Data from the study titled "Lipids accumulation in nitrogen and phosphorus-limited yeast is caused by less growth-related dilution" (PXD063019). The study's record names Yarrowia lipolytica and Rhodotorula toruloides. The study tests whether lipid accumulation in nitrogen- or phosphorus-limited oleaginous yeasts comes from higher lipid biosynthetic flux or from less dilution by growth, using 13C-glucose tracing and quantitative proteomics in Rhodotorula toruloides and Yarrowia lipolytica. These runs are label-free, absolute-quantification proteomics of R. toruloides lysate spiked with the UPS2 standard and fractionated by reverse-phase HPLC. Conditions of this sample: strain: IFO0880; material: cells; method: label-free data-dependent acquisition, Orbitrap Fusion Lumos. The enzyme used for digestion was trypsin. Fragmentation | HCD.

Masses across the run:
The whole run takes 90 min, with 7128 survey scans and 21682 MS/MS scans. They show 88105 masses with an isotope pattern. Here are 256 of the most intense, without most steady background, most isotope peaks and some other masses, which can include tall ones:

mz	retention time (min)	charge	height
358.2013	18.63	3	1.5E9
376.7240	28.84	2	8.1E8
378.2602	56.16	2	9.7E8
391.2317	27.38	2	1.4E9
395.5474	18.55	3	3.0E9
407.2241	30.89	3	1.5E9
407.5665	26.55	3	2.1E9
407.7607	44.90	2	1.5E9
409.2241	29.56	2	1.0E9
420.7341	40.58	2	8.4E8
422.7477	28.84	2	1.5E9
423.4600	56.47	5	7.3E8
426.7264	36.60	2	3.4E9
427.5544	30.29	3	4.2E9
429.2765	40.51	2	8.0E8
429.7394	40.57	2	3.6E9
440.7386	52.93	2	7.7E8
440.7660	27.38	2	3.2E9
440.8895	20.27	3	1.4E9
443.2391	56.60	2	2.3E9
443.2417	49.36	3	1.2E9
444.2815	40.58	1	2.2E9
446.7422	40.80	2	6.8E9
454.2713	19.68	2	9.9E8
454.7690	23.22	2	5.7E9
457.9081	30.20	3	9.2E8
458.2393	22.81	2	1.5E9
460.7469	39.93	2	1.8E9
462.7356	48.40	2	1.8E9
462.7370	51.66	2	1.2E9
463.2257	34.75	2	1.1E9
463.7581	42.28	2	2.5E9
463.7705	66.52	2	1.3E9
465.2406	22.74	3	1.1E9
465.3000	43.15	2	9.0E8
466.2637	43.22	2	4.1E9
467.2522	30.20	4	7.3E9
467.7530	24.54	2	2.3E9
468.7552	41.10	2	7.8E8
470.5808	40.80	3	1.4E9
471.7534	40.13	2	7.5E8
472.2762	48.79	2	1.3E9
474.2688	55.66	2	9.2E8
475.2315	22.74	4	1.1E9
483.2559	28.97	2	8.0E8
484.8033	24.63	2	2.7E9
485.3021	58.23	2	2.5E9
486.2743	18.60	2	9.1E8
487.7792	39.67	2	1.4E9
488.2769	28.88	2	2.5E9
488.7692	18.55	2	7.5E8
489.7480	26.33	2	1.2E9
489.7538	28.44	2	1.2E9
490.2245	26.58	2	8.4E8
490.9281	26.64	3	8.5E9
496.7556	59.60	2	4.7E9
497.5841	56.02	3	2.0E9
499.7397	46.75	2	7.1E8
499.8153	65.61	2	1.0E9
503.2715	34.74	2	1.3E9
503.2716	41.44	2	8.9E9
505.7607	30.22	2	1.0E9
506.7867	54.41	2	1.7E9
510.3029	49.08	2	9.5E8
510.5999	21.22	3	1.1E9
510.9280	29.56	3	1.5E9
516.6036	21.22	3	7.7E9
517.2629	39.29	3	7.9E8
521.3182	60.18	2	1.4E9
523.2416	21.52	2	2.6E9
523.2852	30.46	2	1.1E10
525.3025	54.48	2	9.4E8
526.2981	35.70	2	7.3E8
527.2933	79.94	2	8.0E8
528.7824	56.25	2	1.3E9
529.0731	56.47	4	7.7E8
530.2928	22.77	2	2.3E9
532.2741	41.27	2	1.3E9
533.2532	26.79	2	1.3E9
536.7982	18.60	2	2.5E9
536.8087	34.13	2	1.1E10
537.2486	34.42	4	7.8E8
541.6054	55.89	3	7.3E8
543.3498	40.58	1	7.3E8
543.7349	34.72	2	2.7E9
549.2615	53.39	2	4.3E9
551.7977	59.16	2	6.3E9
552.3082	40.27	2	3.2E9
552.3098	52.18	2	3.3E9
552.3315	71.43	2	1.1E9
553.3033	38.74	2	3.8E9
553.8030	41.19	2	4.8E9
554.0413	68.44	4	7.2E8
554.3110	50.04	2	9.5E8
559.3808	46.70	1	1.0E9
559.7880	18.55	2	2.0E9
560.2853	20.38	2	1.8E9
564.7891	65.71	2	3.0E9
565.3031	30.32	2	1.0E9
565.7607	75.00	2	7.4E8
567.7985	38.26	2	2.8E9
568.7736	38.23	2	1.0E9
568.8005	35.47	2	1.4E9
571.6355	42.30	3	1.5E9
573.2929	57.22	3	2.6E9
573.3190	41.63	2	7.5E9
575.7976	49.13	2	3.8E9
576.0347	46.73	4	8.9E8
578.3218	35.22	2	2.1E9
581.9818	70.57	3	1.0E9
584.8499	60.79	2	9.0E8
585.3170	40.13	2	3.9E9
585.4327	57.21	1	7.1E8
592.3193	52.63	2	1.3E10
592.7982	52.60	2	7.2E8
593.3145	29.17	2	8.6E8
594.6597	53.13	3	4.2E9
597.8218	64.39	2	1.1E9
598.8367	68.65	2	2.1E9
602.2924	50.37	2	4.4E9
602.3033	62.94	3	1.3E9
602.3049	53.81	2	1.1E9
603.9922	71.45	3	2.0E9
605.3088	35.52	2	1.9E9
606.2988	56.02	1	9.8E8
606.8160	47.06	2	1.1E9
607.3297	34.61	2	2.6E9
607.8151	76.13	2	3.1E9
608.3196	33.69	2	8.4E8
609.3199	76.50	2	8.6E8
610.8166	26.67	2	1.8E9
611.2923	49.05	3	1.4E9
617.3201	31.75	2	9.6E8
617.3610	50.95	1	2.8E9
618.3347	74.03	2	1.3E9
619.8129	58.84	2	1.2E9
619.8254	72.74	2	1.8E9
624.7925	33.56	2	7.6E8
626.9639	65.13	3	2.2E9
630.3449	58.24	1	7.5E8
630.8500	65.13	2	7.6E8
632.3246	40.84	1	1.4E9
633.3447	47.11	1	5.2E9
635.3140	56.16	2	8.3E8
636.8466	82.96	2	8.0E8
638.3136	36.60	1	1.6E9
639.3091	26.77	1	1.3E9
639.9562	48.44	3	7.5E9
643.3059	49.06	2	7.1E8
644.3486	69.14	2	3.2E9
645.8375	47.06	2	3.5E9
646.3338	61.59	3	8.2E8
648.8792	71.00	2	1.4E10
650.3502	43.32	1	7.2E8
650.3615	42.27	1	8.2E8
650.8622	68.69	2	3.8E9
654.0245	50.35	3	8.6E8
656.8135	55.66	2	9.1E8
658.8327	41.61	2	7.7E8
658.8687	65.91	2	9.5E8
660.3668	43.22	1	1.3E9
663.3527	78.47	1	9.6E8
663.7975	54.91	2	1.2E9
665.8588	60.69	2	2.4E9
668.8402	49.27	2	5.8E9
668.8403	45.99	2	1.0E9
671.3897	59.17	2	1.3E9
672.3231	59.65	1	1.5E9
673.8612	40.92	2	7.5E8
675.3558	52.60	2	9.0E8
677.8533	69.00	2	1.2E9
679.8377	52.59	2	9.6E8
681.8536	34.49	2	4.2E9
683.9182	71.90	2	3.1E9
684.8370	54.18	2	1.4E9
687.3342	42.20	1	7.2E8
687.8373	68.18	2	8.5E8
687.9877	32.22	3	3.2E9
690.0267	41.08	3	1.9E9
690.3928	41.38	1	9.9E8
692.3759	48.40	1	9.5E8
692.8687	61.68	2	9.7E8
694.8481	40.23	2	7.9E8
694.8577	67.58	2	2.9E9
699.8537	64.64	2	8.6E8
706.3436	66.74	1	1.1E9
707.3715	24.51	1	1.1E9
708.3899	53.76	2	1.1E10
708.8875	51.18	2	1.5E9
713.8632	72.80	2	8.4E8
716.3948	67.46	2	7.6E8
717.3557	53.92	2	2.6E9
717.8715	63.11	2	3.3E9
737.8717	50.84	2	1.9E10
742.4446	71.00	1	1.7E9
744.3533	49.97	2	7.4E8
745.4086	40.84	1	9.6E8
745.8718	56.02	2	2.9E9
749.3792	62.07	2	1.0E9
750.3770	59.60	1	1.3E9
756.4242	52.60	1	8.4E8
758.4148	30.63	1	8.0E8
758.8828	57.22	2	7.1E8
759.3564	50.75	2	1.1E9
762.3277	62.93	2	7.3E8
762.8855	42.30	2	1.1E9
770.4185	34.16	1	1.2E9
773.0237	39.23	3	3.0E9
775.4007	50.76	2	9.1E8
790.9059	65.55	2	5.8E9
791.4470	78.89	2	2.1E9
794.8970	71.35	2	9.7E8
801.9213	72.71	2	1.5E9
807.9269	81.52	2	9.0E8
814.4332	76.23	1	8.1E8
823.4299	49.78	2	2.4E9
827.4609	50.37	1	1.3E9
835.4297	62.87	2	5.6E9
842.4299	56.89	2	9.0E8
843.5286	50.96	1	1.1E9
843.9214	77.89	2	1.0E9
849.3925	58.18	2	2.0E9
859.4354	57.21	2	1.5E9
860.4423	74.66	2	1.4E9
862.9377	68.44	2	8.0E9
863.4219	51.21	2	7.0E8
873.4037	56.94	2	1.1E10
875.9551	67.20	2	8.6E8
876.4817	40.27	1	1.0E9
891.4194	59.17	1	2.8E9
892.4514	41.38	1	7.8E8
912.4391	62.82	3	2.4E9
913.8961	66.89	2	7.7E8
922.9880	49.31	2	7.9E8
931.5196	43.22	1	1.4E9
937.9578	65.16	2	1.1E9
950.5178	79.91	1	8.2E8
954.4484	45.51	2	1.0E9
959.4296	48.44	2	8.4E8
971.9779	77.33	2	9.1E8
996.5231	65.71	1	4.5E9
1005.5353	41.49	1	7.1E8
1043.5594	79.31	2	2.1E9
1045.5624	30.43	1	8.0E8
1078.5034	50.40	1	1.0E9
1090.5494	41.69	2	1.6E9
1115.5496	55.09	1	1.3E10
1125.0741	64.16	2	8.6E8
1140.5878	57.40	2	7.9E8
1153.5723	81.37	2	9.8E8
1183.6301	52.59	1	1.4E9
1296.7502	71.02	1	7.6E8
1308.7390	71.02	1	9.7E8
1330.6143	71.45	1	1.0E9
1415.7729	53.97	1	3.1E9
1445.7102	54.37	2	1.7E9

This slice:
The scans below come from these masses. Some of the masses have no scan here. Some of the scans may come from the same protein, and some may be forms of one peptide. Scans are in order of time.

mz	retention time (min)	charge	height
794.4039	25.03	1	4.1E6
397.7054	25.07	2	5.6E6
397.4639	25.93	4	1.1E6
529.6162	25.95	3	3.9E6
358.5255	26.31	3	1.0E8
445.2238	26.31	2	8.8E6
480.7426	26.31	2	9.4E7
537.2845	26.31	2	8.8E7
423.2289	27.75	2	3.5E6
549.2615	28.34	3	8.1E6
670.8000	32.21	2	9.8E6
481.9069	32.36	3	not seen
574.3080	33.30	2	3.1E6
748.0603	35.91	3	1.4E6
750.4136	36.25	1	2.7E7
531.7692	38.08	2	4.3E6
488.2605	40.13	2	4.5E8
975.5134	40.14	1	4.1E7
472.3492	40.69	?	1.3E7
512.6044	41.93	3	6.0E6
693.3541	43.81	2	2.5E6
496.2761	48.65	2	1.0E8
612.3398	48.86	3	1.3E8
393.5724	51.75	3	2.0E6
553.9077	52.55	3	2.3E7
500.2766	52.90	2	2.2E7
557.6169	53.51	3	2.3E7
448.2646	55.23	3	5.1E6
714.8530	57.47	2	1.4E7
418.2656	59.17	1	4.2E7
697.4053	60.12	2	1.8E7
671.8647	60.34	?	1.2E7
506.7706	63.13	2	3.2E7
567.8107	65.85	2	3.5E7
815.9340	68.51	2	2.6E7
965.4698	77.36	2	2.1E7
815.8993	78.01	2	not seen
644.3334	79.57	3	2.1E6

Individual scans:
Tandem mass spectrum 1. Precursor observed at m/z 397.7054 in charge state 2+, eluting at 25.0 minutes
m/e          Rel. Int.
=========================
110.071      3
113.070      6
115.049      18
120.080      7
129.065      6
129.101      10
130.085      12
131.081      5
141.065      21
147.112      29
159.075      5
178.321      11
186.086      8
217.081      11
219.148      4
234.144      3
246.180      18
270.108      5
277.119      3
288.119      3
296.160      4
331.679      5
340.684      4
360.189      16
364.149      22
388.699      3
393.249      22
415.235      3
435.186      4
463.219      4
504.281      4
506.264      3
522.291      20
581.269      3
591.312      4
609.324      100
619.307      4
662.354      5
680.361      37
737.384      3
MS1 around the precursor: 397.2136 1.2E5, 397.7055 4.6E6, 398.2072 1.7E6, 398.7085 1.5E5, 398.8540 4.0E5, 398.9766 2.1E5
Assignment: GGASEFVK
Assignment confidence: very high
Protein: a variant or close relative of Two-component response regulator (Rt10032_c16g5746, A0A511KMX2)
Peak annotations:
b2: 115.049
immonium F: 120.080
int(GA): 129.065
y1-H2O: 129.101
y1-NH3: 130.085
int(AS-CO): 131.081
int(AS-H2O): 141.065
y1: 147.112
int(AS): 159.075
b3: 186.086
int(SE): 217.081
y2: 246.180
int(ASE-H2O): 270.108
int(EF): 277.119
int(ASE): 288.119
y5-H2O++: 296.160
y6-H2O++: 331.679
y6++: 340.684
y7-H2O++: 360.189
int(SEF): 364.149
prec-H2O++: 388.699
y3: 393.249
int(ASEF): 435.186
int(SEFV): 463.219
y4-H2O: 504.281
y4: 522.291
y5-H2O: 591.312
y5: 609.324
y6-H2O: 662.354
y6: 680.361
y7: 737.384

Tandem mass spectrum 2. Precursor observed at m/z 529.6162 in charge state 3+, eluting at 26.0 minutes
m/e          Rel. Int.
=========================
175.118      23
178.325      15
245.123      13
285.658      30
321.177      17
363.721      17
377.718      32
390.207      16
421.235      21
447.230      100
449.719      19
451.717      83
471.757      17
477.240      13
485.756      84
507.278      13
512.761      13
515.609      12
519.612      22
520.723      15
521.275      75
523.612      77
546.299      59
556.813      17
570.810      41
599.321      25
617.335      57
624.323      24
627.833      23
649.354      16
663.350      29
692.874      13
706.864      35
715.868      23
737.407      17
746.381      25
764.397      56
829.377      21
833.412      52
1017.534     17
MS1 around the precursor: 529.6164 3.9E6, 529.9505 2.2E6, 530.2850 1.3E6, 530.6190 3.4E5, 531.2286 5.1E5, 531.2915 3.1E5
Assignment: RRAGEALSEAVGGASR
Assignment confidence: very high
Protein: Uncharacterized protein (FGENESH: predicted gene_6.230, A0A0K3CFU9)
Peak annotations:
y1: 175.118
y2-NH3: 245.123
b5++: 285.658
b6++: 321.177
b7++: 377.718
y4: 390.207
b8++: 421.235
y5: 447.230
b9-NH3++: 477.240
b9++: 485.756
b10-NH3++: 512.761
b10++: 521.275
prec-H2O+++: 523.612
y6: 546.299
b11++: 570.810
b12++: 599.321
y7: 617.335
b6-NH3: 624.323
b13++: 627.833
b14++: 663.350
b15++: 706.864
y15++: 715.868
b7-NH3: 737.407
y8: 746.381
y9: 833.412
y11: 1017.534

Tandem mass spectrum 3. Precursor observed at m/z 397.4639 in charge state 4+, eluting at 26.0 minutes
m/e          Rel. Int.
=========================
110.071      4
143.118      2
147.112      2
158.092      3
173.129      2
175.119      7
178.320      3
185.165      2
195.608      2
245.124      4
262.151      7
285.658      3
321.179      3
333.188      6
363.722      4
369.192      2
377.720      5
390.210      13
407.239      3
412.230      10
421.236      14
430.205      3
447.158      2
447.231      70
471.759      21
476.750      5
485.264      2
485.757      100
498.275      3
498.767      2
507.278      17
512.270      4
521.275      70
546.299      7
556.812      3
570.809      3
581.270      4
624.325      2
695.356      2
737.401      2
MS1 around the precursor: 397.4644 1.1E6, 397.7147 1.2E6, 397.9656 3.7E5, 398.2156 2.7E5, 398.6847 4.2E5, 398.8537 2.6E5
The same neutral mass as scan 2, at another charge and at about the same time. Shared peaks include that scan's b8++, b9++, b10++, b11++, y1, y4, y5 and y6.
Assignment: RRAGEALSEAVGGASR
Assignment confidence: very high
Protein: Uncharacterized protein (FGENESH: predicted gene_6.230, A0A0K3CFU9)
Peak annotations:
y1-NH3: 158.092
y1: 175.119
y4++: 195.608
y2-NH3: 245.124
y2: 262.151
b5++: 285.658
b6++: 321.179
y3: 333.188
b7++: 377.720
y4: 390.210
b8-H2O++: 412.230
b8++: 421.236
y5-NH3: 430.205
y5: 447.231
b9-H2O++: 476.750
b9++: 485.757
b10-H2O++: 512.270
b10++: 521.275
y6: 546.299
b11++: 570.809
b6-NH3: 624.325
b7-NH3: 737.401

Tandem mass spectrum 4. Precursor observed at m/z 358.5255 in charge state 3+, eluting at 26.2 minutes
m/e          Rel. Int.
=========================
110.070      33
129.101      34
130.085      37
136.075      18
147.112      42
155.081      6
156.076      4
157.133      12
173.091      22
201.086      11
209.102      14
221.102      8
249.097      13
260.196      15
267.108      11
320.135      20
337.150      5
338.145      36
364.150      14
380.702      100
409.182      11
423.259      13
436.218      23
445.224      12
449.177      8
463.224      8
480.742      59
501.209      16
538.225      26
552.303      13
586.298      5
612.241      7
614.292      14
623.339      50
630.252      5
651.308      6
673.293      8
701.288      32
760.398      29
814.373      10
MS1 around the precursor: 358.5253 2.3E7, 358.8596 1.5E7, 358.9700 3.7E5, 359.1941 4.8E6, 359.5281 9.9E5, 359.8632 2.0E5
Assignment: LAEHAEYLK
Assignment confidence: very high
Protein: RHTO0S07e02498g1_1 (RHTO0S_07e02498g, A0A061AYB0)
Peak annotations:
immonium H: 110.070
y1-H2O: 129.101
y1-NH3: 130.085
immonium Y: 136.075
y1: 147.112
a2: 157.133
int(AE-CO): 173.091
int(AE): 201.086
int(HA): 209.102
int(EH-H2O): 249.097
y2: 260.196
int(EH): 267.108
int(AEH-H2O): 320.135
int(AEH): 338.145
int(AEY): 364.150
y6++: 380.702
int(AEHA): 409.182
y3: 423.259
y7-H2O++: 436.218
y7++: 445.224
y8++: 480.742
int(HAEY): 501.209
y4: 552.303
y5: 623.339
b6: 651.308
y6: 760.398
b7: 814.373

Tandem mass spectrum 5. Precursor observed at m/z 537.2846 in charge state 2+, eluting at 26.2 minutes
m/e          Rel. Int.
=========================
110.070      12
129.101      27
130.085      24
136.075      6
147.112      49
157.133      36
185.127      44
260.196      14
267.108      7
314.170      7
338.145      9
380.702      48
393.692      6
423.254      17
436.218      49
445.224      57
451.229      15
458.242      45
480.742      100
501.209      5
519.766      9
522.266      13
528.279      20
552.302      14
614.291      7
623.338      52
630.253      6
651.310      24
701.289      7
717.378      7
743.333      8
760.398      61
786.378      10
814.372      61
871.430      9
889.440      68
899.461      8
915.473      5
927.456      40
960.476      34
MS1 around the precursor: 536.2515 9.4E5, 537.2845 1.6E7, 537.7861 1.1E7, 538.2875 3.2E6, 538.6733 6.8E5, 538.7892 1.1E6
The same neutral mass as scan 4, in a different charge state and at about the same time. The peaks in common include scan 4's y1, y2, y4, y5, y6, y6++, y7++ and y8++.
Assignment: LAEHAEYLK
Assignment confidence: very high
Protein: RHTO0S07e02498g1_1 (RHTO0S_07e02498g, A0A061AYB0)
Peak annotations:
immonium H: 110.070
y1-H2O: 129.101
y1-NH3: 130.085
immonium Y: 136.075
y1: 147.112
a2: 157.133
b2: 185.127
y2: 260.196
int(EH): 267.108
b3: 314.170
int(AEH): 338.145
y6++: 380.702
y7-H2O++: 436.218
y7++: 445.224
b4: 451.229
y8++: 480.742
int(HAEY): 501.209
b5: 522.266
prec-H2O++: 528.279
y4: 552.302
y5: 623.338
b6: 651.310
y6: 760.398
a7: 786.378
b7: 814.372
y7-H2O: 871.430
y7: 889.440
a8: 899.461
b8: 927.456
y8: 960.476

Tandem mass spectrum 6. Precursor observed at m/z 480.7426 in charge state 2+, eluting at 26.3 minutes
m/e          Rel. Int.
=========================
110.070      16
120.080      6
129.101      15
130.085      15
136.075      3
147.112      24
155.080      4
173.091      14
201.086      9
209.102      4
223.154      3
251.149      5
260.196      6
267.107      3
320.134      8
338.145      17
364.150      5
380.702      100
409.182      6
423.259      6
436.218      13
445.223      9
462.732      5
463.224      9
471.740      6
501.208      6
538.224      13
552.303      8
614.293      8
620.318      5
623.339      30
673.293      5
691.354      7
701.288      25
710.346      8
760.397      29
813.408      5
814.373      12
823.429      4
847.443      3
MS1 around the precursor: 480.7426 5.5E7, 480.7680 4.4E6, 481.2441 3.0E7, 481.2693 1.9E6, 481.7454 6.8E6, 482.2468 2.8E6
Compared with scan 5, this peptide measures about 113.08 Da lighter. The two peak together, so the shorter may have broken off the longer in the ion source. Recurring here: that scan's y1, y2, y4, y5, y6, y6++ and y7++. Shifted by that mass: that scan's b3 to 201.086 (b2 here), b4 to 338.145 (b3 here), b5 to 409.182 (b4 here), b6 to 538.224 (b5 here), b7 to 701.288 (b6 here).
Assignment: AEHAEYLK
Assignment confidence: very high
Protein: RHTO0S07e02498g1_1 (RHTO0S_07e02498g, A0A061AYB0)
Peak annotations:
immonium H: 110.070
y1-H2O: 129.101
y1-NH3: 130.085
immonium Y: 136.075
y1: 147.112
a2: 173.091
b2: 201.086
int(HA): 209.102
y2: 260.196
int(EH): 267.107
b3-H2O: 320.134
b3: 338.145
int(AEY): 364.150
y6++: 380.702
b4: 409.182
y3: 423.259
y7-H2O++: 436.218
y7++: 445.223
prec-H2O++: 471.740
int(HAEY): 501.208
b5: 538.224
y4: 552.303
y5: 623.339
a6: 673.293
b6: 701.288
y6: 760.397
b7: 814.373

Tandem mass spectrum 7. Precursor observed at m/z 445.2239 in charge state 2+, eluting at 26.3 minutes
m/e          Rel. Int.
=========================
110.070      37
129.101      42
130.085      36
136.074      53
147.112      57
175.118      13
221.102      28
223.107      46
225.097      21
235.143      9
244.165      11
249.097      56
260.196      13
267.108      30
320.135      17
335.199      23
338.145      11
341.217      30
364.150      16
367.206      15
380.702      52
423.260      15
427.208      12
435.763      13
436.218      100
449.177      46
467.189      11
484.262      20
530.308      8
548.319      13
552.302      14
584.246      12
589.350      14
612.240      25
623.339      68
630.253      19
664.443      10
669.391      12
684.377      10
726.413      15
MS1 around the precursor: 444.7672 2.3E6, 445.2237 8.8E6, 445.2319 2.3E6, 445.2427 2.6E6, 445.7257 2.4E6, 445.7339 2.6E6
Compared with scan 6, this peptide measures about 71.04 Da lighter. The two peak together, so the shorter may have broken off the longer in the ion source. Recurring here: that scan's y1, y2, y3, y4, y5 and y6++. Shifted by that mass: that scan's b3 to 267.108 (b2 here), b4 to 338.145 (b3 here), b5 to 467.189 (b4 here), b6 to 630.253 (b5 here).
Assignment: EHAEYLK
Assignment confidence: very high
Protein: RHTO0S07e02498g1_1 (RHTO0S_07e02498g, A0A061AYB0)
Peak annotations:
immonium H: 110.070
y1-H2O: 129.101
y1-NH3: 130.085
immonium Y: 136.074
y1: 147.112
b2-H2O: 249.097
y2: 260.196
b2: 267.108
b3-H2O: 320.135
b3: 338.145
int(AEY): 364.150
y6++: 380.702
y3: 423.260
prec-H2O++: 436.218
b4-H2O: 449.177
b4: 467.189
y4: 552.302
b5-H2O: 612.240
y5: 623.339
b5: 630.253

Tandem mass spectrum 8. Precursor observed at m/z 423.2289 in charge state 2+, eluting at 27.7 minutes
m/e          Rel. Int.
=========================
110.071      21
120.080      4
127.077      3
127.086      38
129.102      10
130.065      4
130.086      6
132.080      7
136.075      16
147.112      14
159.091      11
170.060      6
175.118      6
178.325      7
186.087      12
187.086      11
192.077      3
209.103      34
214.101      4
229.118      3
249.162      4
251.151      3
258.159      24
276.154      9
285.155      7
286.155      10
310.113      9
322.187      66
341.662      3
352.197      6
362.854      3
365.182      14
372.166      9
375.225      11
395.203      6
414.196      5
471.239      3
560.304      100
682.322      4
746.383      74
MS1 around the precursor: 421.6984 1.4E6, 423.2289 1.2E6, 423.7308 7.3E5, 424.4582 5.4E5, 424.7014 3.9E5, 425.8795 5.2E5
Assignment: VWGQVEK
Assignment confidence: moderate
Protein: Exocyst complex component SEC5 (FGENESH: predicted gene_9.179, A0A0K3CJY4), if the peptide is right
Peak annotations:
y1-H2O: 129.102
y1-NH3: 130.086
y1: 147.112
immonium W: 159.091
int(GQ): 186.087
int(VE): 229.118
a2: 258.159
y2: 276.154
int(GQV): 285.155
b2: 286.155
y6-NH3++: 365.182
int(WGQ): 372.166
y3: 375.225
int(GQVE): 414.196
b4: 471.239
y5: 560.304
b6-NH3: 682.322
y6: 746.383

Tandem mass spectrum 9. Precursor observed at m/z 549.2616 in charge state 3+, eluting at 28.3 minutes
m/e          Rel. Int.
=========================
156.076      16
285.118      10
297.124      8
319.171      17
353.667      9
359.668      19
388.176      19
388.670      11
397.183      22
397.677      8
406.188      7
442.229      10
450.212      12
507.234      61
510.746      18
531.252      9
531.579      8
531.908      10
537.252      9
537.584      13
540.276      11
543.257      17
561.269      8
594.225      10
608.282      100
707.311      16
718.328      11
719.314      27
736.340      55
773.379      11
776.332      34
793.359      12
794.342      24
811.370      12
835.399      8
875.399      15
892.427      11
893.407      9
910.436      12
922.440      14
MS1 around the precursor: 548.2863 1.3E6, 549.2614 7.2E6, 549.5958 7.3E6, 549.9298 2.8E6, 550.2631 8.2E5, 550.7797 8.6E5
Assignment: QGSGHSGLSVQTGMSGR
Assignment confidence: high
Protein: Exocyst complex component SEC5 (FGENESH: predicted gene_9.179, A0A0K3CJY4)
Peak annotations:
b7-H2O++: 297.124
y3: 319.171
b8-H2O++: 353.667
y7-H2O++: 359.668
b9-H2O++: 397.183
b9-NH3++: 397.677
b9++: 406.188
y4: 450.212
y5: 507.234
b11-H2O++: 510.746
prec-H2O+++: 543.257
b12-H2O++: 561.269
b7-NH3: 594.225
y6: 608.282
b8-NH3: 707.311
y7-H2O: 718.328
y7-NH3: 719.314
y7: 736.340
b9-H2O: 793.359
b9-NH3: 794.342
b9: 811.370
b10-H2O: 892.427
b10-NH3: 893.407
b10: 910.436
y9: 922.440

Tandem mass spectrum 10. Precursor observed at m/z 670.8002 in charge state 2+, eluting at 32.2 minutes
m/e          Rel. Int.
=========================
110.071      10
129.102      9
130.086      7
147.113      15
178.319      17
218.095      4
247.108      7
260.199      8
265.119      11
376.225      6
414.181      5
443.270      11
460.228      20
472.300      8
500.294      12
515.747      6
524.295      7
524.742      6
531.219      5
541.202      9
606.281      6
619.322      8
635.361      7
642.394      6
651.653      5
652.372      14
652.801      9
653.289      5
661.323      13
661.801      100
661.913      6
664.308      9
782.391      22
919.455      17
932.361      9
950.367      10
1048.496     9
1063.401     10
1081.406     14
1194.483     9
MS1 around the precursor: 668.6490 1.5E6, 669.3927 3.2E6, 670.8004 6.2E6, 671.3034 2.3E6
Assignment: none found

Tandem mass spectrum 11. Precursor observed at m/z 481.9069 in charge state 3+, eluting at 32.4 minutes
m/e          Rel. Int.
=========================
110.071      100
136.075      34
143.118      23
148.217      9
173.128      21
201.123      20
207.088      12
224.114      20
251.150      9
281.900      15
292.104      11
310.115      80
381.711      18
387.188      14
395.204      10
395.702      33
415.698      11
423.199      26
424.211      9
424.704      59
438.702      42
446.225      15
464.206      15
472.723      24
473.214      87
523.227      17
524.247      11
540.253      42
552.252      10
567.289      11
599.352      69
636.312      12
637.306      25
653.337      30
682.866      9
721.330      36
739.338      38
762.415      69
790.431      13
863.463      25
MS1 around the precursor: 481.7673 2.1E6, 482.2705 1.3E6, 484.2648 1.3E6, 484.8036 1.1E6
Assignment: GLGIEADDDTGRPK
Assignment confidence: low
Protein: Exocyst complex component SEC5 (FGENESH: predicted gene_9.179, A0A0K3CJY4), if the peptide is right
Peak annotations:
a2: 143.118
y10++: 552.252
y12++: 637.306

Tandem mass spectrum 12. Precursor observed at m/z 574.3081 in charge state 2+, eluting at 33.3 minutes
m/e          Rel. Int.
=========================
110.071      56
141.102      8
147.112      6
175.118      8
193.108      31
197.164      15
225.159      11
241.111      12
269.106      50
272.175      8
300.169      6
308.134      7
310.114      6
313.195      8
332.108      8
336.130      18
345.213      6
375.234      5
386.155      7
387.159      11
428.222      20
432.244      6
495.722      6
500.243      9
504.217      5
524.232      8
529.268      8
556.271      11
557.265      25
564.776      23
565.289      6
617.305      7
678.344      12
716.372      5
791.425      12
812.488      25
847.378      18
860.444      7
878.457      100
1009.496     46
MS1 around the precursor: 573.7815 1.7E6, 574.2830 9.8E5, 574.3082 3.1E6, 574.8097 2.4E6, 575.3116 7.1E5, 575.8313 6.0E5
Assignment: (pyro)-QSHPALVSPTK
Assignment confidence: very high
Protein: histidine kinase (FGENESH: predicted gene_3.209, A0A0K3CB90)
Peak annotations:
immonium H: 110.071
y1: 147.112
a3: 308.134
b3: 336.130
y3: 345.213
y4: 432.244
b5: 504.217
b6: 617.305
b7: 716.372
y8: 812.488
Probable second peptide in the scan: HMSLSSESLR/2 at m/z 573.78, with y1 175.118, b2 269.106, y3 375.234, y6 678.344, y7 791.425, y8 878.457, y9 1009.496

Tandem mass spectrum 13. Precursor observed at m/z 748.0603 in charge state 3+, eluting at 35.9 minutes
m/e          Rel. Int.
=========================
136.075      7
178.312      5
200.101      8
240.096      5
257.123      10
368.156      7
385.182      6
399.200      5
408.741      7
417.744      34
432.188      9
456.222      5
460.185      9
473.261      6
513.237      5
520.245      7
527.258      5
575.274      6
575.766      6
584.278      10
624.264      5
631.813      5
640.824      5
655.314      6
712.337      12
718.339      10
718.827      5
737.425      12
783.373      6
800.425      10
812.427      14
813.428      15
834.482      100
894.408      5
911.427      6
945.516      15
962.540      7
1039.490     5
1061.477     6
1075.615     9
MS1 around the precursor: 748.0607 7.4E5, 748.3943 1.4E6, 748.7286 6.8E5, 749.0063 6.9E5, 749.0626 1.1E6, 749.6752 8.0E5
Assignment: QAAQQQQQQQLQPPATLAHK
Assignment confidence: very high
Protein: Putative 20S cyclosome subunit BimA/Nuc2/Cdc27 (FGENESH: predicted gene_7.38, A0A0K3CGU5)
Peak annotations:
b2: 200.101
int(QQ): 257.123
int(QQQ): 385.182
b4: 399.200
y8-H2O++: 408.741
y8++: 417.744
int(AQQQ): 456.222
y9-NH3++: 473.261
int(QQQQ): 513.237
b5: 527.258
b6: 655.314
y7: 737.425
b7: 783.373
y8: 834.482
b8-NH3: 894.408
b8: 911.427
y9-NH3: 945.516
y9: 962.540
b9: 1039.490
y10: 1075.615

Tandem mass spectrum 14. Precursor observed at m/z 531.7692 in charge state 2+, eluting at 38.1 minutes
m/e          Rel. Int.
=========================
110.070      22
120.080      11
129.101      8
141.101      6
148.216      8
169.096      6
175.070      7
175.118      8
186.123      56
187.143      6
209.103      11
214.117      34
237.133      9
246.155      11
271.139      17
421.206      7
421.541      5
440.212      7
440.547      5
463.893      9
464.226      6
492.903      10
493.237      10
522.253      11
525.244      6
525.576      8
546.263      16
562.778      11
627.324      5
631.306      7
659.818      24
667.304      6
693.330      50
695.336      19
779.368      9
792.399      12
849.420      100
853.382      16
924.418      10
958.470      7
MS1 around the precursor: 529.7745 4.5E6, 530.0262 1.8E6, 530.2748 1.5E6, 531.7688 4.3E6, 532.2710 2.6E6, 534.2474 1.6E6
Assignment: NVGVFGQN(deam)AR
Assignment confidence: moderate
Competing matches: NVGVFGQ(deam)NAR, very low
The fragments leave the site open.
Protein: methionine--tRNA ligase (FGENESH: predicted gene_3.344, A0A0K3CBL9)
Peak annotations (first sequence):
immonium F: 120.080
y1: 175.118
a2: 186.123
b2: 214.117
y2: 246.155
b3: 271.139
y5: 546.263
y6: 693.330
y7: 792.399
y8: 849.420

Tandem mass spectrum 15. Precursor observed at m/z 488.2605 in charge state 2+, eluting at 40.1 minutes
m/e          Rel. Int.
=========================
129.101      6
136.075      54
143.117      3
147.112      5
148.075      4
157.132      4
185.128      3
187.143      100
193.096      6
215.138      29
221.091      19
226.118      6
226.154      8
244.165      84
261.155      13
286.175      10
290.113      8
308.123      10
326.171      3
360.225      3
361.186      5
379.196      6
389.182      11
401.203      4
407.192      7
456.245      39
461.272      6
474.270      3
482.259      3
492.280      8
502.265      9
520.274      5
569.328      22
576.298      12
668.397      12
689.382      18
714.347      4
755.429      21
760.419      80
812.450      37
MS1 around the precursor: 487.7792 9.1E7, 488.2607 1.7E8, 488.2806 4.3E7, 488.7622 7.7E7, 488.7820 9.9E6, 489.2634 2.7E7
Assignment: YGSVIPDPK
Assignment confidence: very high
Protein: methionine--tRNA ligase (FGENESH: predicted gene_3.344, A0A0K3CBL9)
Peak annotations:
y1-H2O: 129.101
immonium Y: 136.075
y1: 147.112
a2: 193.096
b2: 221.091
y2-H2O: 226.154
y2: 244.165
b3-H2O: 290.113
b3: 308.123
int(IPD): 326.171
a4: 379.196
b4-H2O: 389.182
b4: 407.192
y4: 456.245
a5: 492.280
b5-H2O: 502.265
b5: 520.274
y5: 569.328
y6: 668.397
b7-H2O: 714.347
y7: 755.429
y8: 812.450
Probable second peptide in the scan: TLALDTVNK/2 at m/z 487.78, with b2 215.138, y2 261.155, b3 286.175, y3 360.225, y4 461.272, y5 576.298, y6 689.382, y7 760.419

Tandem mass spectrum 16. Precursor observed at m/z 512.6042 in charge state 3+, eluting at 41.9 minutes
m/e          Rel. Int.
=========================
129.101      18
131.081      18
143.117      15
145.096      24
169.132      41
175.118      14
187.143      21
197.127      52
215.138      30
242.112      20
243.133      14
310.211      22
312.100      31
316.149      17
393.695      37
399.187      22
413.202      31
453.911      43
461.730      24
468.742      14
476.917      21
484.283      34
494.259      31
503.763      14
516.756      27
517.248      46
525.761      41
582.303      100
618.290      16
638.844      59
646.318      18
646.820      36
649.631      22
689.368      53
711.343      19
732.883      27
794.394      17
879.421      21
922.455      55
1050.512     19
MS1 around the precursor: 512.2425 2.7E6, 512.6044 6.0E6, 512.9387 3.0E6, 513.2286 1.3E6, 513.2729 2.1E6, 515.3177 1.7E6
Assignment: ASTLIQGAMEHHLK
Assignment confidence: very high
Protein: Uncharacterized protein (FGENESH: predicted gene_6.230, A0A0K3CFU9)
Peak annotations:
y1-H2O: 129.101
a2: 131.081
int(TL-CO): 187.143
int(TL-H2O): 197.127
int(TL): 215.138
b3-H2O: 242.112
y8++: 461.730
y9-H2O++: 516.756
y9-NH3++: 517.248
y9++: 525.761
y10++: 582.303
y11++: 638.844
y12++: 689.368
y13++: 732.883
y6: 794.394
y8: 922.455
y9: 1050.512

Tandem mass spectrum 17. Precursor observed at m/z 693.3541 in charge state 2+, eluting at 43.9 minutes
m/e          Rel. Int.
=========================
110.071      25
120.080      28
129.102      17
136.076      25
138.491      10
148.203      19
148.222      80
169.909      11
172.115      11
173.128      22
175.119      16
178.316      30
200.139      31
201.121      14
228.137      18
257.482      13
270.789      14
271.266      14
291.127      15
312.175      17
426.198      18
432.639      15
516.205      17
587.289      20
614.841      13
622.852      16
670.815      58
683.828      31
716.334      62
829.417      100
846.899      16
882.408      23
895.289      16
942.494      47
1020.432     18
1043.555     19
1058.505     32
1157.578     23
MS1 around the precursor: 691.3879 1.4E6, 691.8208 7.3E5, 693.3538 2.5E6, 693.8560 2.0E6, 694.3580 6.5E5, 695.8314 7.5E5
Assignment: LDNTLLENNPSR
Assignment confidence: very high
Protein: methionine--tRNA ligase (FGENESH: predicted gene_3.344, A0A0K3CBL9)
Peak annotations:
y1: 175.119
a2: 201.121
b4-H2O: 426.198
y5: 587.289
y6: 716.334
y7: 829.417
y8: 942.494
y9: 1043.555
y10: 1157.578

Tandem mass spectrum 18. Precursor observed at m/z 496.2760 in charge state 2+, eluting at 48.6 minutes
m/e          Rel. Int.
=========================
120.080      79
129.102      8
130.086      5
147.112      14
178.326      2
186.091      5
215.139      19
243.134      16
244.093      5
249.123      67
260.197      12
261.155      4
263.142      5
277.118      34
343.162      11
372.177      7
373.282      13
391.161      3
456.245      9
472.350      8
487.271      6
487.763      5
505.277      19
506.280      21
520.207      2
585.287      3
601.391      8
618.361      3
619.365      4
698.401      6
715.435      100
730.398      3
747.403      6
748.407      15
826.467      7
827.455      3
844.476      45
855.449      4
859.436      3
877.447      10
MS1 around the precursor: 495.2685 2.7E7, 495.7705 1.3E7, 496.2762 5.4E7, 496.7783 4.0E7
Assignment: FENEVLLK
Assignment confidence: very high
Protein: BY PROTMAP: gi|472585333|gb|EMS22887.1| coiled-coil domain-containing protein 25 [Rhodosporidium toruloides NP11] gi|647399557|emb|CDR44416.1| RHTO0S09e03950g1_1 [Rhodosporidium toruloides] (FGENESH: predicted gene_11.182, A0A0K3CMZ0)
Peak annotations:
immonium F: 120.080
y1-H2O: 129.102
y1-NH3: 130.086
y1: 147.112
int(EN): 244.093
a2: 249.123
y2: 260.197
b2: 277.118
int(NEV): 343.162
y3: 373.282
b3: 391.161
int(NEVL): 456.245
y4: 472.350
prec-H2O++: 487.271
prec-NH3++: 487.763
b4: 520.207
y5: 601.391
y6: 715.435
y7-H2O: 826.467
y7-NH3: 827.455
y7: 844.476
Probable second peptide in the scan: LEEIPFNK/2 at m/z 495.27, with b2 243.134, y2 261.155, b3 372.177, y4 505.277, y5 618.361, y6 747.403

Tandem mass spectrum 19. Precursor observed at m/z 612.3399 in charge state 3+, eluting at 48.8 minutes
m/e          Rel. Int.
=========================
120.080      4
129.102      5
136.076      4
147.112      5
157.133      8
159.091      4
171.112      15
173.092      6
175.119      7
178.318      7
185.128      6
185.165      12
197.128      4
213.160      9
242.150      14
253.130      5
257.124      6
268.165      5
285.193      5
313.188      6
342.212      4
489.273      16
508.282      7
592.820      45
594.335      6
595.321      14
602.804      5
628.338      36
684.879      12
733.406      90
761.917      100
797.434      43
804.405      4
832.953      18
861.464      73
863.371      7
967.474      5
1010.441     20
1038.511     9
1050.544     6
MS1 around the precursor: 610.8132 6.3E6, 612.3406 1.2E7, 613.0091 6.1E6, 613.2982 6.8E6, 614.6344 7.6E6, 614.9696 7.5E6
Assignment: IGAAGPLAGGGVRPVGGMAAR
Assignment confidence: very high
Protein: mitogen-activated protein kinase kinase (AAT19DRAFT_15073, A0A2T0A9M0)
Peak annotations:
int(LA-CO): 157.133
b2: 171.112
y1: 175.119
int(LA): 185.128
int(PV): 197.128
b3: 242.150
y5++: 253.130
int(GAAG): 257.124
int(GPL): 268.165
a4: 285.193
b4: 313.188
y13++: 592.820
y14++: 628.338
y15++: 684.879
y16++: 733.406
y17++: 761.917
y18++: 797.434
y19++: 832.953
y20++: 861.464

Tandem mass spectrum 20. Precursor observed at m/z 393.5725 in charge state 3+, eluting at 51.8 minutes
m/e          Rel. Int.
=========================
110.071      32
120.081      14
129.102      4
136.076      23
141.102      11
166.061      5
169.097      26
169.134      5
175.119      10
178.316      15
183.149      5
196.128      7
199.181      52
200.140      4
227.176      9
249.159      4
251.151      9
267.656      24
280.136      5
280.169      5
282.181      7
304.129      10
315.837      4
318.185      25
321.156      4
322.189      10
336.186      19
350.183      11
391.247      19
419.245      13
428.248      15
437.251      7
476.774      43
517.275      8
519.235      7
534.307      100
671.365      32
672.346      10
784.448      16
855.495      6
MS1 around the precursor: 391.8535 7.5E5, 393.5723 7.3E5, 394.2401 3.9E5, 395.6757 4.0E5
Assignment: LLPALHPVYR
Assignment confidence: very high
Protein: histidine kinase (FGENESH: predicted gene_3.209, A0A0K3CB90)
Peak annotations:
immonium H: 110.071
immonium Y: 136.076
int(PA-CO): 141.102
int(PA): 169.097
y1: 175.119
a2: 199.181
b2: 227.176
int(LH): 251.151
y4++: 267.656
int(LPA): 282.181
y8+++: 318.185
y2-NH3: 321.156
int(ALH): 322.189
y5++: 336.186
y3-H2O: 419.245
y7++: 428.248
y3: 437.251
y8++: 476.774
y4-NH3: 517.275
y4: 534.307
y5: 671.365
y6: 784.448
y7: 855.495

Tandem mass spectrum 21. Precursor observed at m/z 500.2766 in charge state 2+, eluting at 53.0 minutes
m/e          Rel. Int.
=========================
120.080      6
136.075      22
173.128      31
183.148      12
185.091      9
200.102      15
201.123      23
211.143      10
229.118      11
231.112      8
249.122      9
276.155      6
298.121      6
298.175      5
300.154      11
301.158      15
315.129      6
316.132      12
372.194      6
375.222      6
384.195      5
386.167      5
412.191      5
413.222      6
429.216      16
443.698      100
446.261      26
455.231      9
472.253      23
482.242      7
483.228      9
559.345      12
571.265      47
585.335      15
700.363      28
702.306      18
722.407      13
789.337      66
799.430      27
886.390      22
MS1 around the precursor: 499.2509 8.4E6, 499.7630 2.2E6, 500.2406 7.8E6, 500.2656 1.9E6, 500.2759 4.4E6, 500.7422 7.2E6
Assignment: SLVDLPEAR
Assignment confidence: very high
Protein: RHTO0S07e02498g1_1 (RHTO0S_07e02498g, A0A061AYB0)
Peak annotations:
a2: 173.128
b2: 201.123
y4: 472.253
y5: 585.335
y6: 700.363
y7: 799.430
Probable second peptide in the scan: LPSMPC(nem)AR/2 at m/z 500.24, with b2 211.143, b3 298.175, b4 429.216, y4 571.265, y5 702.306, y6 789.337, y7 886.390

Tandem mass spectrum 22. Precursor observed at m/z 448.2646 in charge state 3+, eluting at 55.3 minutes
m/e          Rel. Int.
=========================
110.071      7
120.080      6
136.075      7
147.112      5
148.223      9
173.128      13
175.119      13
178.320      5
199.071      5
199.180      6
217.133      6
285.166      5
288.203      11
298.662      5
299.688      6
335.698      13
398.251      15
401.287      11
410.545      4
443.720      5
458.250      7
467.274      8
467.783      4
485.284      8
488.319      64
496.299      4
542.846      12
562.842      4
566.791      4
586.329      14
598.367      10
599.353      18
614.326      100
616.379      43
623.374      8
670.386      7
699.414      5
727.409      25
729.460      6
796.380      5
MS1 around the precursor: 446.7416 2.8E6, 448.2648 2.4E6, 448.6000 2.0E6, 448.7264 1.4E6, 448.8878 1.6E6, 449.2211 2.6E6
Assignment: RQLSELQSLIR
Assignment confidence: very high
Protein: GTPase-activating protein gyp7 (FGENESH: predicted gene_3.215, A0A0K3CAK5)
Peak annotations:
y1: 175.119
b2: 285.166
y2: 288.203
b5-H2O++: 298.662
y5-H2O++: 299.688
b3: 398.251
y3: 401.287
b4-H2O: 467.274
b4: 485.284
y4: 488.319
a5: 586.329
y5-H2O: 598.367
y5-NH3: 599.353
b5: 614.326
y5: 616.379
a6: 699.414
b6: 727.409
y6: 729.460

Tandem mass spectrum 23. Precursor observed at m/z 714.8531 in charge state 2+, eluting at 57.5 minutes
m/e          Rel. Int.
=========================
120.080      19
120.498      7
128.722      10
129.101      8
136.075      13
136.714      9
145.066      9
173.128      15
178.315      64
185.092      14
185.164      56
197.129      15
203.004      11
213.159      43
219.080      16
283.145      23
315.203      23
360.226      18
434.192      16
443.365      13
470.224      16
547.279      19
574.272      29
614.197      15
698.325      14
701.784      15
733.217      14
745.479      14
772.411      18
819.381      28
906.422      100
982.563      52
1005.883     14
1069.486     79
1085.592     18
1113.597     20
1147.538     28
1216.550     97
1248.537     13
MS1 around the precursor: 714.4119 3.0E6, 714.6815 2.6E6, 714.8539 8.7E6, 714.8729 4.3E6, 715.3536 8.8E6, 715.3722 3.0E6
Assignment: VLFYSSNALGDDK
Assignment confidence: very high
Protein: BY PROTMAP: gi|472585333|gb|EMS22887.1| coiled-coil domain-containing protein 25 [Rhodosporidium toruloides NP11] gi|647399557|emb|CDR44416.1| RHTO0S09e03950g1_1 [Rhodosporidium toruloides] (FGENESH: predicted gene_11.182, A0A0K3CMZ0)
Peak annotations:
immonium F: 120.080
y1-H2O: 129.101
immonium Y: 136.075
a2: 185.164
b2: 213.159
b3: 360.226
y4: 434.192
y5: 547.279
y8: 819.381
y9: 906.422
y10: 1069.486
y11: 1216.550

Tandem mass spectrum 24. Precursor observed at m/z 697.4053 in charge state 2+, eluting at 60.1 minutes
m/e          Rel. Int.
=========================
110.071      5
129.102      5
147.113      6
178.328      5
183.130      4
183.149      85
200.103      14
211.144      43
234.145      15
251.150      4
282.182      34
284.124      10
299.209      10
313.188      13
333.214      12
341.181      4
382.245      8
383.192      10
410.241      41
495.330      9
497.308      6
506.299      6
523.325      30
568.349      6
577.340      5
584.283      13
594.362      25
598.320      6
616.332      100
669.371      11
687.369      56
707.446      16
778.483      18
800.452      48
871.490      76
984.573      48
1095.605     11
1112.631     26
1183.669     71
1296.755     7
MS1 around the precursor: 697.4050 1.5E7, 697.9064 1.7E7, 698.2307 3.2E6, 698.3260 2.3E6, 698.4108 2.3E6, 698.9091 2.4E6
Assignment: PIAQLALAPGEVSK
Assignment confidence: very high
Protein: GTPase-activating protein gyp7 (FGENESH: predicted gene_3.215, A0A0K3CAK5)
Peak annotations:
y1-H2O: 129.102
y1: 147.113
a2: 183.149
int(AQ): 200.103
b2: 211.144
y2: 234.145
b3: 282.182
int(PGE): 284.124
int(IAQ): 313.188
y3: 333.214
a4: 382.245
int(PGEV): 383.192
b4: 410.241
a5: 495.330
b5-NH3: 506.299
b5: 523.325
b6-NH3: 577.340
b6: 594.362
y6-H2O: 598.320
y6: 616.332
y7: 687.369
b7: 707.446
b8: 778.483
y8: 800.452
y9: 871.490
y10: 984.573
y11-NH3: 1095.605
y11: 1112.631
y12: 1183.669
y13: 1296.755

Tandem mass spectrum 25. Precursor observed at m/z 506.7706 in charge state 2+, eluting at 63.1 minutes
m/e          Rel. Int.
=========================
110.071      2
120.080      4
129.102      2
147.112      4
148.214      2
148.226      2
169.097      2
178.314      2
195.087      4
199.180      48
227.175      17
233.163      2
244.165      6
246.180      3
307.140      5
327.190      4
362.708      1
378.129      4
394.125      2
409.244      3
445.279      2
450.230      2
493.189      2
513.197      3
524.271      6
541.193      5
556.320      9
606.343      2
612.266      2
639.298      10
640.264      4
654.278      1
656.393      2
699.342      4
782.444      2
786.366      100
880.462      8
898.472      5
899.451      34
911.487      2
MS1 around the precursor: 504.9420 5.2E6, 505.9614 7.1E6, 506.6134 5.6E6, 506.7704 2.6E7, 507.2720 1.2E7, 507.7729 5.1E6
Assignment: ILFDDYVK
Assignment confidence: very high
Protein: Exocyst complex component SEC5 (FGENESH: predicted gene_9.179, A0A0K3CJY4)
Peak annotations:
immonium F: 120.080
y1-H2O: 129.102
y1: 147.112
a2: 199.180
b2: 227.175
y2: 246.180
int(FDD): 378.129
int(DDY): 394.125
y3: 409.244
y7++: 450.230
int(DDYV): 493.189
y4: 524.271
int(FDDY): 541.193
y5: 639.298
y6: 786.366
y7: 899.451

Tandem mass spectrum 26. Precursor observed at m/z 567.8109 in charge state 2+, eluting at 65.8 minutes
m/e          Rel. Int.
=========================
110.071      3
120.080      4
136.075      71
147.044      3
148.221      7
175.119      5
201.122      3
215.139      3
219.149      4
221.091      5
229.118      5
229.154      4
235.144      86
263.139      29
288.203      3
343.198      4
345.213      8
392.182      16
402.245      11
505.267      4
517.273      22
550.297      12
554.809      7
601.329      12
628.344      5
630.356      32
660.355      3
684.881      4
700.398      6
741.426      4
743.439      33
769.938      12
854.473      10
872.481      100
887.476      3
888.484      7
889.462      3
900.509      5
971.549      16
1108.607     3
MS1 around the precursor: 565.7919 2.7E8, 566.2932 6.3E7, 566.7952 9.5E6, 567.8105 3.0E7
Assignment: YVELLDNLR
Assignment confidence: very high
Protein: histidine kinase (FGENESH: predicted gene_3.209, A0A0K3CB90)
Peak annotations:
immonium Y: 136.075
y1: 175.119
int(VE-CO): 201.122
int(VE): 229.118
a2: 235.144
b2: 263.139
y2: 288.203
b3: 392.182
y3: 402.245
b4: 505.267
y4: 517.273
y5: 630.356
y6: 743.439
y7-H2O: 854.473
y7: 872.481
y8: 971.549
Probable second peptide in the scan: YGLIFHASLVGQAPTK/3 at m/z 567.98, with b2 221.091, y3 345.213, y6 601.329, y7 700.398, b8 889.462, y9 900.509, y11 1108.607

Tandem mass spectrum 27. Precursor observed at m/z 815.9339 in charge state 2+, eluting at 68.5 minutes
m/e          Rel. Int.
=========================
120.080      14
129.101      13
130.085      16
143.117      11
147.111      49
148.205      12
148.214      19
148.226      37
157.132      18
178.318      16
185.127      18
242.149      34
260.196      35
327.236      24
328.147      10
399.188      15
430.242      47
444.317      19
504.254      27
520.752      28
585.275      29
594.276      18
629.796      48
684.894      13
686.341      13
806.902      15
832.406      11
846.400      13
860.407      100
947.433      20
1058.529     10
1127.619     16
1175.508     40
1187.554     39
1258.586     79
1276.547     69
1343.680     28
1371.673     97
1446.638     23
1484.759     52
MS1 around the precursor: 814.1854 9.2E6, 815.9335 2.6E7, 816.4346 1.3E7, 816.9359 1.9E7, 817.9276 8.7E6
Assignment: (ac)-AFSRPMQPTEALLK
Assignment confidence: very high
Protein: Thiol methyltransferase 1 (FGENESH: predicted gene_1.645, A0A0K3C569)
Peak annotations:
immonium F: 120.080
y1-H2O: 129.101
y1-NH3: 130.085
y1: 147.111
int(AL-CO): 157.132
int(AL): 185.127
y2: 260.196
int(PTE): 328.147
int(PTEA): 399.188
y4: 444.317
b4: 504.254
b9-H2O++: 520.752
b10-H2O++: 585.275
b10++: 594.276
b11++: 629.796
b12++: 686.341
b7: 860.407
y10: 1127.619
b10: 1187.554
b11: 1258.586
a12: 1343.680
b12: 1371.673
b13: 1484.759

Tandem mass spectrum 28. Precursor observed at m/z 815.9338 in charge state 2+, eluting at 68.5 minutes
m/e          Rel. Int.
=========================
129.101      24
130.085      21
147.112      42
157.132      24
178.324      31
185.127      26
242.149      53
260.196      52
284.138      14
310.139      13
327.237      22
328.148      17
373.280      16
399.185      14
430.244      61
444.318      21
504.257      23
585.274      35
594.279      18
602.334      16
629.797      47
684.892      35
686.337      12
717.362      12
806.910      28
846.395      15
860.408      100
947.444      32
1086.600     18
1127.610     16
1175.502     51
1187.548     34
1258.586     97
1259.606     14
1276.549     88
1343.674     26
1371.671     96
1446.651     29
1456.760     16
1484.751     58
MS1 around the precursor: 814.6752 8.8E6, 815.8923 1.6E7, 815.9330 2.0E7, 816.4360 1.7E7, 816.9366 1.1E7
Same precursor as scan 27 and at about the same time. Recurring here: scan 27's b11++, b12, b12++, b13, y1, y2, y4 and y10.
Assignment: (ac)-AFSRPMQPTEALLK
Assignment confidence: high
Protein: Thiol methyltransferase 1 (FGENESH: predicted gene_1.645, A0A0K3C569)
Peak annotations:
y1-H2O: 129.101
y1-NH3: 130.085
y1: 147.112
int(AL-CO): 157.132
int(AL): 185.127
y2: 260.196
int(PTE-H2O): 310.139
int(PTE): 328.148
y3: 373.280
int(PTEA): 399.185
y4: 444.318
b4: 504.257
b10-H2O++: 585.274
b10++: 594.279
b11++: 629.797
b12++: 686.337
b7: 860.408
y10: 1127.610
b10: 1187.548
b11: 1258.586
a12: 1343.674
b12: 1371.671
a13: 1456.760
b13: 1484.751

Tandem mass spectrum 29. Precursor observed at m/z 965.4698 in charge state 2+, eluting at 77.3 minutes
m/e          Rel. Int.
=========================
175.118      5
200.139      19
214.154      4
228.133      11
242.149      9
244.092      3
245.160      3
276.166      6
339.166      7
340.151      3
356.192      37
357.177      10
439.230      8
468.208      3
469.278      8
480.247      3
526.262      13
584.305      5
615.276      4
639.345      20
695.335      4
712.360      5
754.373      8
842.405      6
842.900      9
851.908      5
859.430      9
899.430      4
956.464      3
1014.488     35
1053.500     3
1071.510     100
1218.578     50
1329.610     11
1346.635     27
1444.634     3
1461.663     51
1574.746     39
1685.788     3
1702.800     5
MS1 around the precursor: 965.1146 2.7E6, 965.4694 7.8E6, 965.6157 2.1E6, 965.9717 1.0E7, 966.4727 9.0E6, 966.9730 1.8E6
Assignment: NLQLDQFGPYDLSYTR
Assignment confidence: very high
Protein: U three protein 7 (AAT19DRAFT_11365, A0A2S9ZWM8)
Peak annotations:
y1: 175.118
a2: 200.139
int(LQ-CO): 214.154
b2: 228.133
int(LQ): 242.149
int(DQ): 244.092
y2: 276.166
b3-NH3: 339.166
b3: 356.192
int(QLD): 357.177
y3: 439.230
b4: 469.278
y4: 526.262
b5: 584.305
y5: 639.345
b6-NH3: 695.335
b6: 712.360
y6: 754.373
b7-NH3: 842.405
y14-H2O++: 842.900
y14++: 851.908
b7: 859.430
b8-NH3: 899.430
prec-H2O++: 956.464
y8: 1014.488
y9-H2O: 1053.500
y9: 1071.510
y10: 1218.578
y11-NH3: 1329.610
y11: 1346.635
y12-NH3: 1444.634
y12: 1461.663
y13: 1574.746
y14-NH3: 1685.788
y14: 1702.800

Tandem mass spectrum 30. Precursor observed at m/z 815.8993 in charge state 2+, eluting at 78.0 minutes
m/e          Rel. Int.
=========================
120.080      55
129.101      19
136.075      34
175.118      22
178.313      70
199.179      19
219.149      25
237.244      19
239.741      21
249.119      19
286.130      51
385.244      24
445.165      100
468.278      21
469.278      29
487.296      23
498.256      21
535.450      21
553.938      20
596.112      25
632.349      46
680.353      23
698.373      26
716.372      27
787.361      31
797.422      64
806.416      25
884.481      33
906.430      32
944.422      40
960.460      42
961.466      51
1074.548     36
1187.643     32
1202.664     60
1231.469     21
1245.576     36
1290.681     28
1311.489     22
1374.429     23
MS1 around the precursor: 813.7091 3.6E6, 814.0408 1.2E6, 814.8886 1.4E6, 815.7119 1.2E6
Assignment: no peptide assigned

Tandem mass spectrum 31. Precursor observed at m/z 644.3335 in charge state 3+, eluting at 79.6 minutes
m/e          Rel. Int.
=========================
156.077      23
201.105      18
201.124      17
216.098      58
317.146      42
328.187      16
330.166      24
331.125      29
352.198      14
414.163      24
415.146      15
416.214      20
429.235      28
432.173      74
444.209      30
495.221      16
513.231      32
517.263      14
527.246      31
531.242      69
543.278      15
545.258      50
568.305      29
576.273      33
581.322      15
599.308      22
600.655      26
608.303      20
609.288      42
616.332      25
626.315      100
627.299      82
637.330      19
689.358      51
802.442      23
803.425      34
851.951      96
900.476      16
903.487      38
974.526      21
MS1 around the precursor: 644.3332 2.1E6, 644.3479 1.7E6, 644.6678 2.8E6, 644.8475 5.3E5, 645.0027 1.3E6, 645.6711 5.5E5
Assignment: MPPPPYLTHLFPSTPVH
Assignment confidence: high
Protein: U three protein 7 (AAT19DRAFT_11365, A0A2S9ZWM8)
Peak annotations:
y1: 156.077
a2: 201.105
y3: 352.198
y15+++: 568.305
y16+++: 600.655
y6: 637.330
y14++: 803.425
y15++: 851.951
y16++: 900.476

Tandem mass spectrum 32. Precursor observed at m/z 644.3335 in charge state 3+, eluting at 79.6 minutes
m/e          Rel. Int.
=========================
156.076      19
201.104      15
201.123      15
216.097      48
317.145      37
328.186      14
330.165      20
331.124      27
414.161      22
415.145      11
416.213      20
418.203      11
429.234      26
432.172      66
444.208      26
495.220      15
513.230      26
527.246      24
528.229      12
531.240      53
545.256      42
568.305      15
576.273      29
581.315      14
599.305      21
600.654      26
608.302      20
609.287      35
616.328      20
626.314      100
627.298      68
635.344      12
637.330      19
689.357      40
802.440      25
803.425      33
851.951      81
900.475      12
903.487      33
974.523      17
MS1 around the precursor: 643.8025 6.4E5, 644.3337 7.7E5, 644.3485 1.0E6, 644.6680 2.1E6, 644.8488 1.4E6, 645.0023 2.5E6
The same precursor as scan 31 and at about the same time. The peaks in common include that scan's y1, y6, y14++, y15++, y15+++, y16++ and y16+++.
Assignment: MPPPPYLTHLFPSTPVH
Assignment confidence: high
Protein: U three protein 7 (AAT19DRAFT_11365, A0A2S9ZWM8)
Peak annotations:
y1: 156.076
a2: 201.104
y15+++: 568.305
y16+++: 600.654
y6: 637.330
y14++: 803.425
y15++: 851.951
y16++: 900.475

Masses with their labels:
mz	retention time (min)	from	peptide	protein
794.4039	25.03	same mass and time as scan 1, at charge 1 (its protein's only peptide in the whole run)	GGASEFVK	a variant or close relative of Two-component response regulator (A0A511KMX2) (rests on one peptide)
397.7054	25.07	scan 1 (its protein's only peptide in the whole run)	GGASEFVK	a variant or close relative of Two-component response regulator (A0A511KMX2) (rests on one peptide)
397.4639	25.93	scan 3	RRAGEALSEAVGGASR	Uncharacterized protein (A0A0K3CFU9)
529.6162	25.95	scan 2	RRAGEALSEAVGGASR	Uncharacterized protein (A0A0K3CFU9)
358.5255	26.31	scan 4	LAEHAEYLK	RHTO0S07e02498g1_1 (A0A061AYB0)
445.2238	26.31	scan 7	EHAEYLK	RHTO0S07e02498g1_1 (A0A061AYB0)
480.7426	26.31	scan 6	AEHAEYLK	RHTO0S07e02498g1_1 (A0A061AYB0)
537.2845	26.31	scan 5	LAEHAEYLK	RHTO0S07e02498g1_1 (A0A061AYB0)
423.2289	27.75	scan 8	VWGQVEK (uncertain)	Exocyst complex component SEC5 (A0A0K3CJY4), if the peptide is right
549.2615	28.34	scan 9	QGSGHSGLSVQTGMSGR	Exocyst complex component SEC5 (A0A0K3CJY4)
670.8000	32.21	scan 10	unknown	-
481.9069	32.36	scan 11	GLGIEADDDTGRPK (uncertain)	Exocyst complex component SEC5 (A0A0K3CJY4), if the peptide is right
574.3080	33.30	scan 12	(pyro)-QSHPALVSPTK	histidine kinase (A0A0K3CB90)
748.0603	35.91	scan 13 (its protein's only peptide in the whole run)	QAAQQQQQQQLQPPATLAHK	Putative 20S cyclosome subunit BimA/Nuc2/Cdc27 (A0A0K3CGU5) (rests on one peptide)
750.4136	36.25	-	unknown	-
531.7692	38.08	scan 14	NVGVFGQN(deam)AR (site uncertain)	methionine--tRNA ligase (A0A0K3CBL9)
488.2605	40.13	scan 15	YGSVIPDPK	methionine--tRNA ligase (A0A0K3CBL9)
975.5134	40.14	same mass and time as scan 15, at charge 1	YGSVIPDPK	methionine--tRNA ligase (A0A0K3CBL9)
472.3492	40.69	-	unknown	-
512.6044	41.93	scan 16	ASTLIQGAMEHHLK	Uncharacterized protein (A0A0K3CFU9)
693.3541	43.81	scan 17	LDNTLLENNPSR	methionine--tRNA ligase (A0A0K3CBL9)
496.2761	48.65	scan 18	FENEVLLK	BY PROTMAP: gi|472585333|gb|EMS22887.1| coiled-coil domain-containing protein 25 [Rhodosporidium toruloides NP11] gi|647399557|emb|CDR44416.1| RHTO0S09e03950g1_1 [Rhodosporidium toruloides] (A0A0K3CMZ0)
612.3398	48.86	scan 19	IGAAGPLAGGGVRPVGGMAAR	mitogen-activated protein kinase kinase (A0A2T0A9M0)
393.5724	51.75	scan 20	LLPALHPVYR	histidine kinase (A0A0K3CB90)
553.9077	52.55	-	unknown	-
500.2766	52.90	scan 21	SLVDLPEAR	RHTO0S07e02498g1_1 (A0A061AYB0)
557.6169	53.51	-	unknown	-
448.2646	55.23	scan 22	RQLSELQSLIR	GTPase-activating protein gyp7 (A0A0K3CAK5)
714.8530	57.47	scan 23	VLFYSSNALGDDK	BY PROTMAP: gi|472585333|gb|EMS22887.1| coiled-coil domain-containing protein 25 [Rhodosporidium toruloides NP11] gi|647399557|emb|CDR44416.1| RHTO0S09e03950g1_1 [Rhodosporidium toruloides] (A0A0K3CMZ0)
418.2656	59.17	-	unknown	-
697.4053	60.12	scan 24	PIAQLALAPGEVSK	GTPase-activating protein gyp7 (A0A0K3CAK5)
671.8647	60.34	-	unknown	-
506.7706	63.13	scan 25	ILFDDYVK	Exocyst complex component SEC5 (A0A0K3CJY4)
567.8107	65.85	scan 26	YVELLDNLR	histidine kinase (A0A0K3CB90)
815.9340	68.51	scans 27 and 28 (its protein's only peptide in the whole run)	(ac)-AFSRPMQPTEALLK	Thiol methyltransferase 1 (A0A0K3C569) (rests on one peptide)
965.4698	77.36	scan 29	NLQLDQFGPYDLSYTR	U three protein 7 (A0A2S9ZWM8)
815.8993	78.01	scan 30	unknown	-
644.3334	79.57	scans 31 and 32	MPPPPYLTHLFPSTPVH	U three protein 7 (A0A2S9ZWM8)

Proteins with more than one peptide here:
- Scans 2, 3 and 16: 2 peptides of Uncharacterized protein (FGENESH: predicted gene_6.230, A0A0K3CFU9). These scans cover residues 196-211 and 286-299 of its 697 residues.
- Scans 4, 5, 6, 7 and 21: 4 peptides of RHTO0S07e02498g1_1 (RHTO0S_07e02498g, A0A061AYB0). These scans cover residues 233-241 and 286-294 of its 320 residues.
- Scans 9 and 25: 2 peptides of Exocyst complex component SEC5 (FGENESH: predicted gene_9.179, A0A0K3CJY4). These scans cover residues 57-73 and 821-828 of its 1025 residues. Scans 8 and 11 may belong here too.
- Scans 12, 20 and 26: 3 peptides of histidine kinase (FGENESH: predicted gene_3.209, A0A0K3CB90). These scans cover residues 48-58, 203-212 and 1613-1621 of its 2057 residues.
- Scans 14, 15 and 17: 3 peptides of methionine--tRNA ligase (FGENESH: predicted gene_3.344, A0A0K3CBL9). These scans cover residues 383-392, 449-457 and 521-532 of its 710 residues.
- Scans 18 and 23: 2 peptides of BY PROTMAP: gi|472585333|gb|EMS22887.1| coiled-coil domain-containing protein 25 [Rhodosporidium toruloides NP11] gi|647399557|emb|CDR44416.1| RHTO0S09e03950g1_1 [Rhodosporidium toruloides] (FGENESH: predicted gene_11.182, A0A0K3CMZ0). These scans cover residues 2-14 and 25-32 of its 222 residues.
- Scans 22 and 24: 2 peptides of GTPase-activating protein gyp7 (FGENESH: predicted gene_3.215, A0A0K3CAK5). These scans cover residues 441-454 and 736-746 of its 918 residues.
- Scans 29, 31 and 32: 2 peptides of U three protein 7 (AAT19DRAFT_11365, A0A2S9ZWM8). These scans cover residues 137-152 and 386-402 of its 616 residues.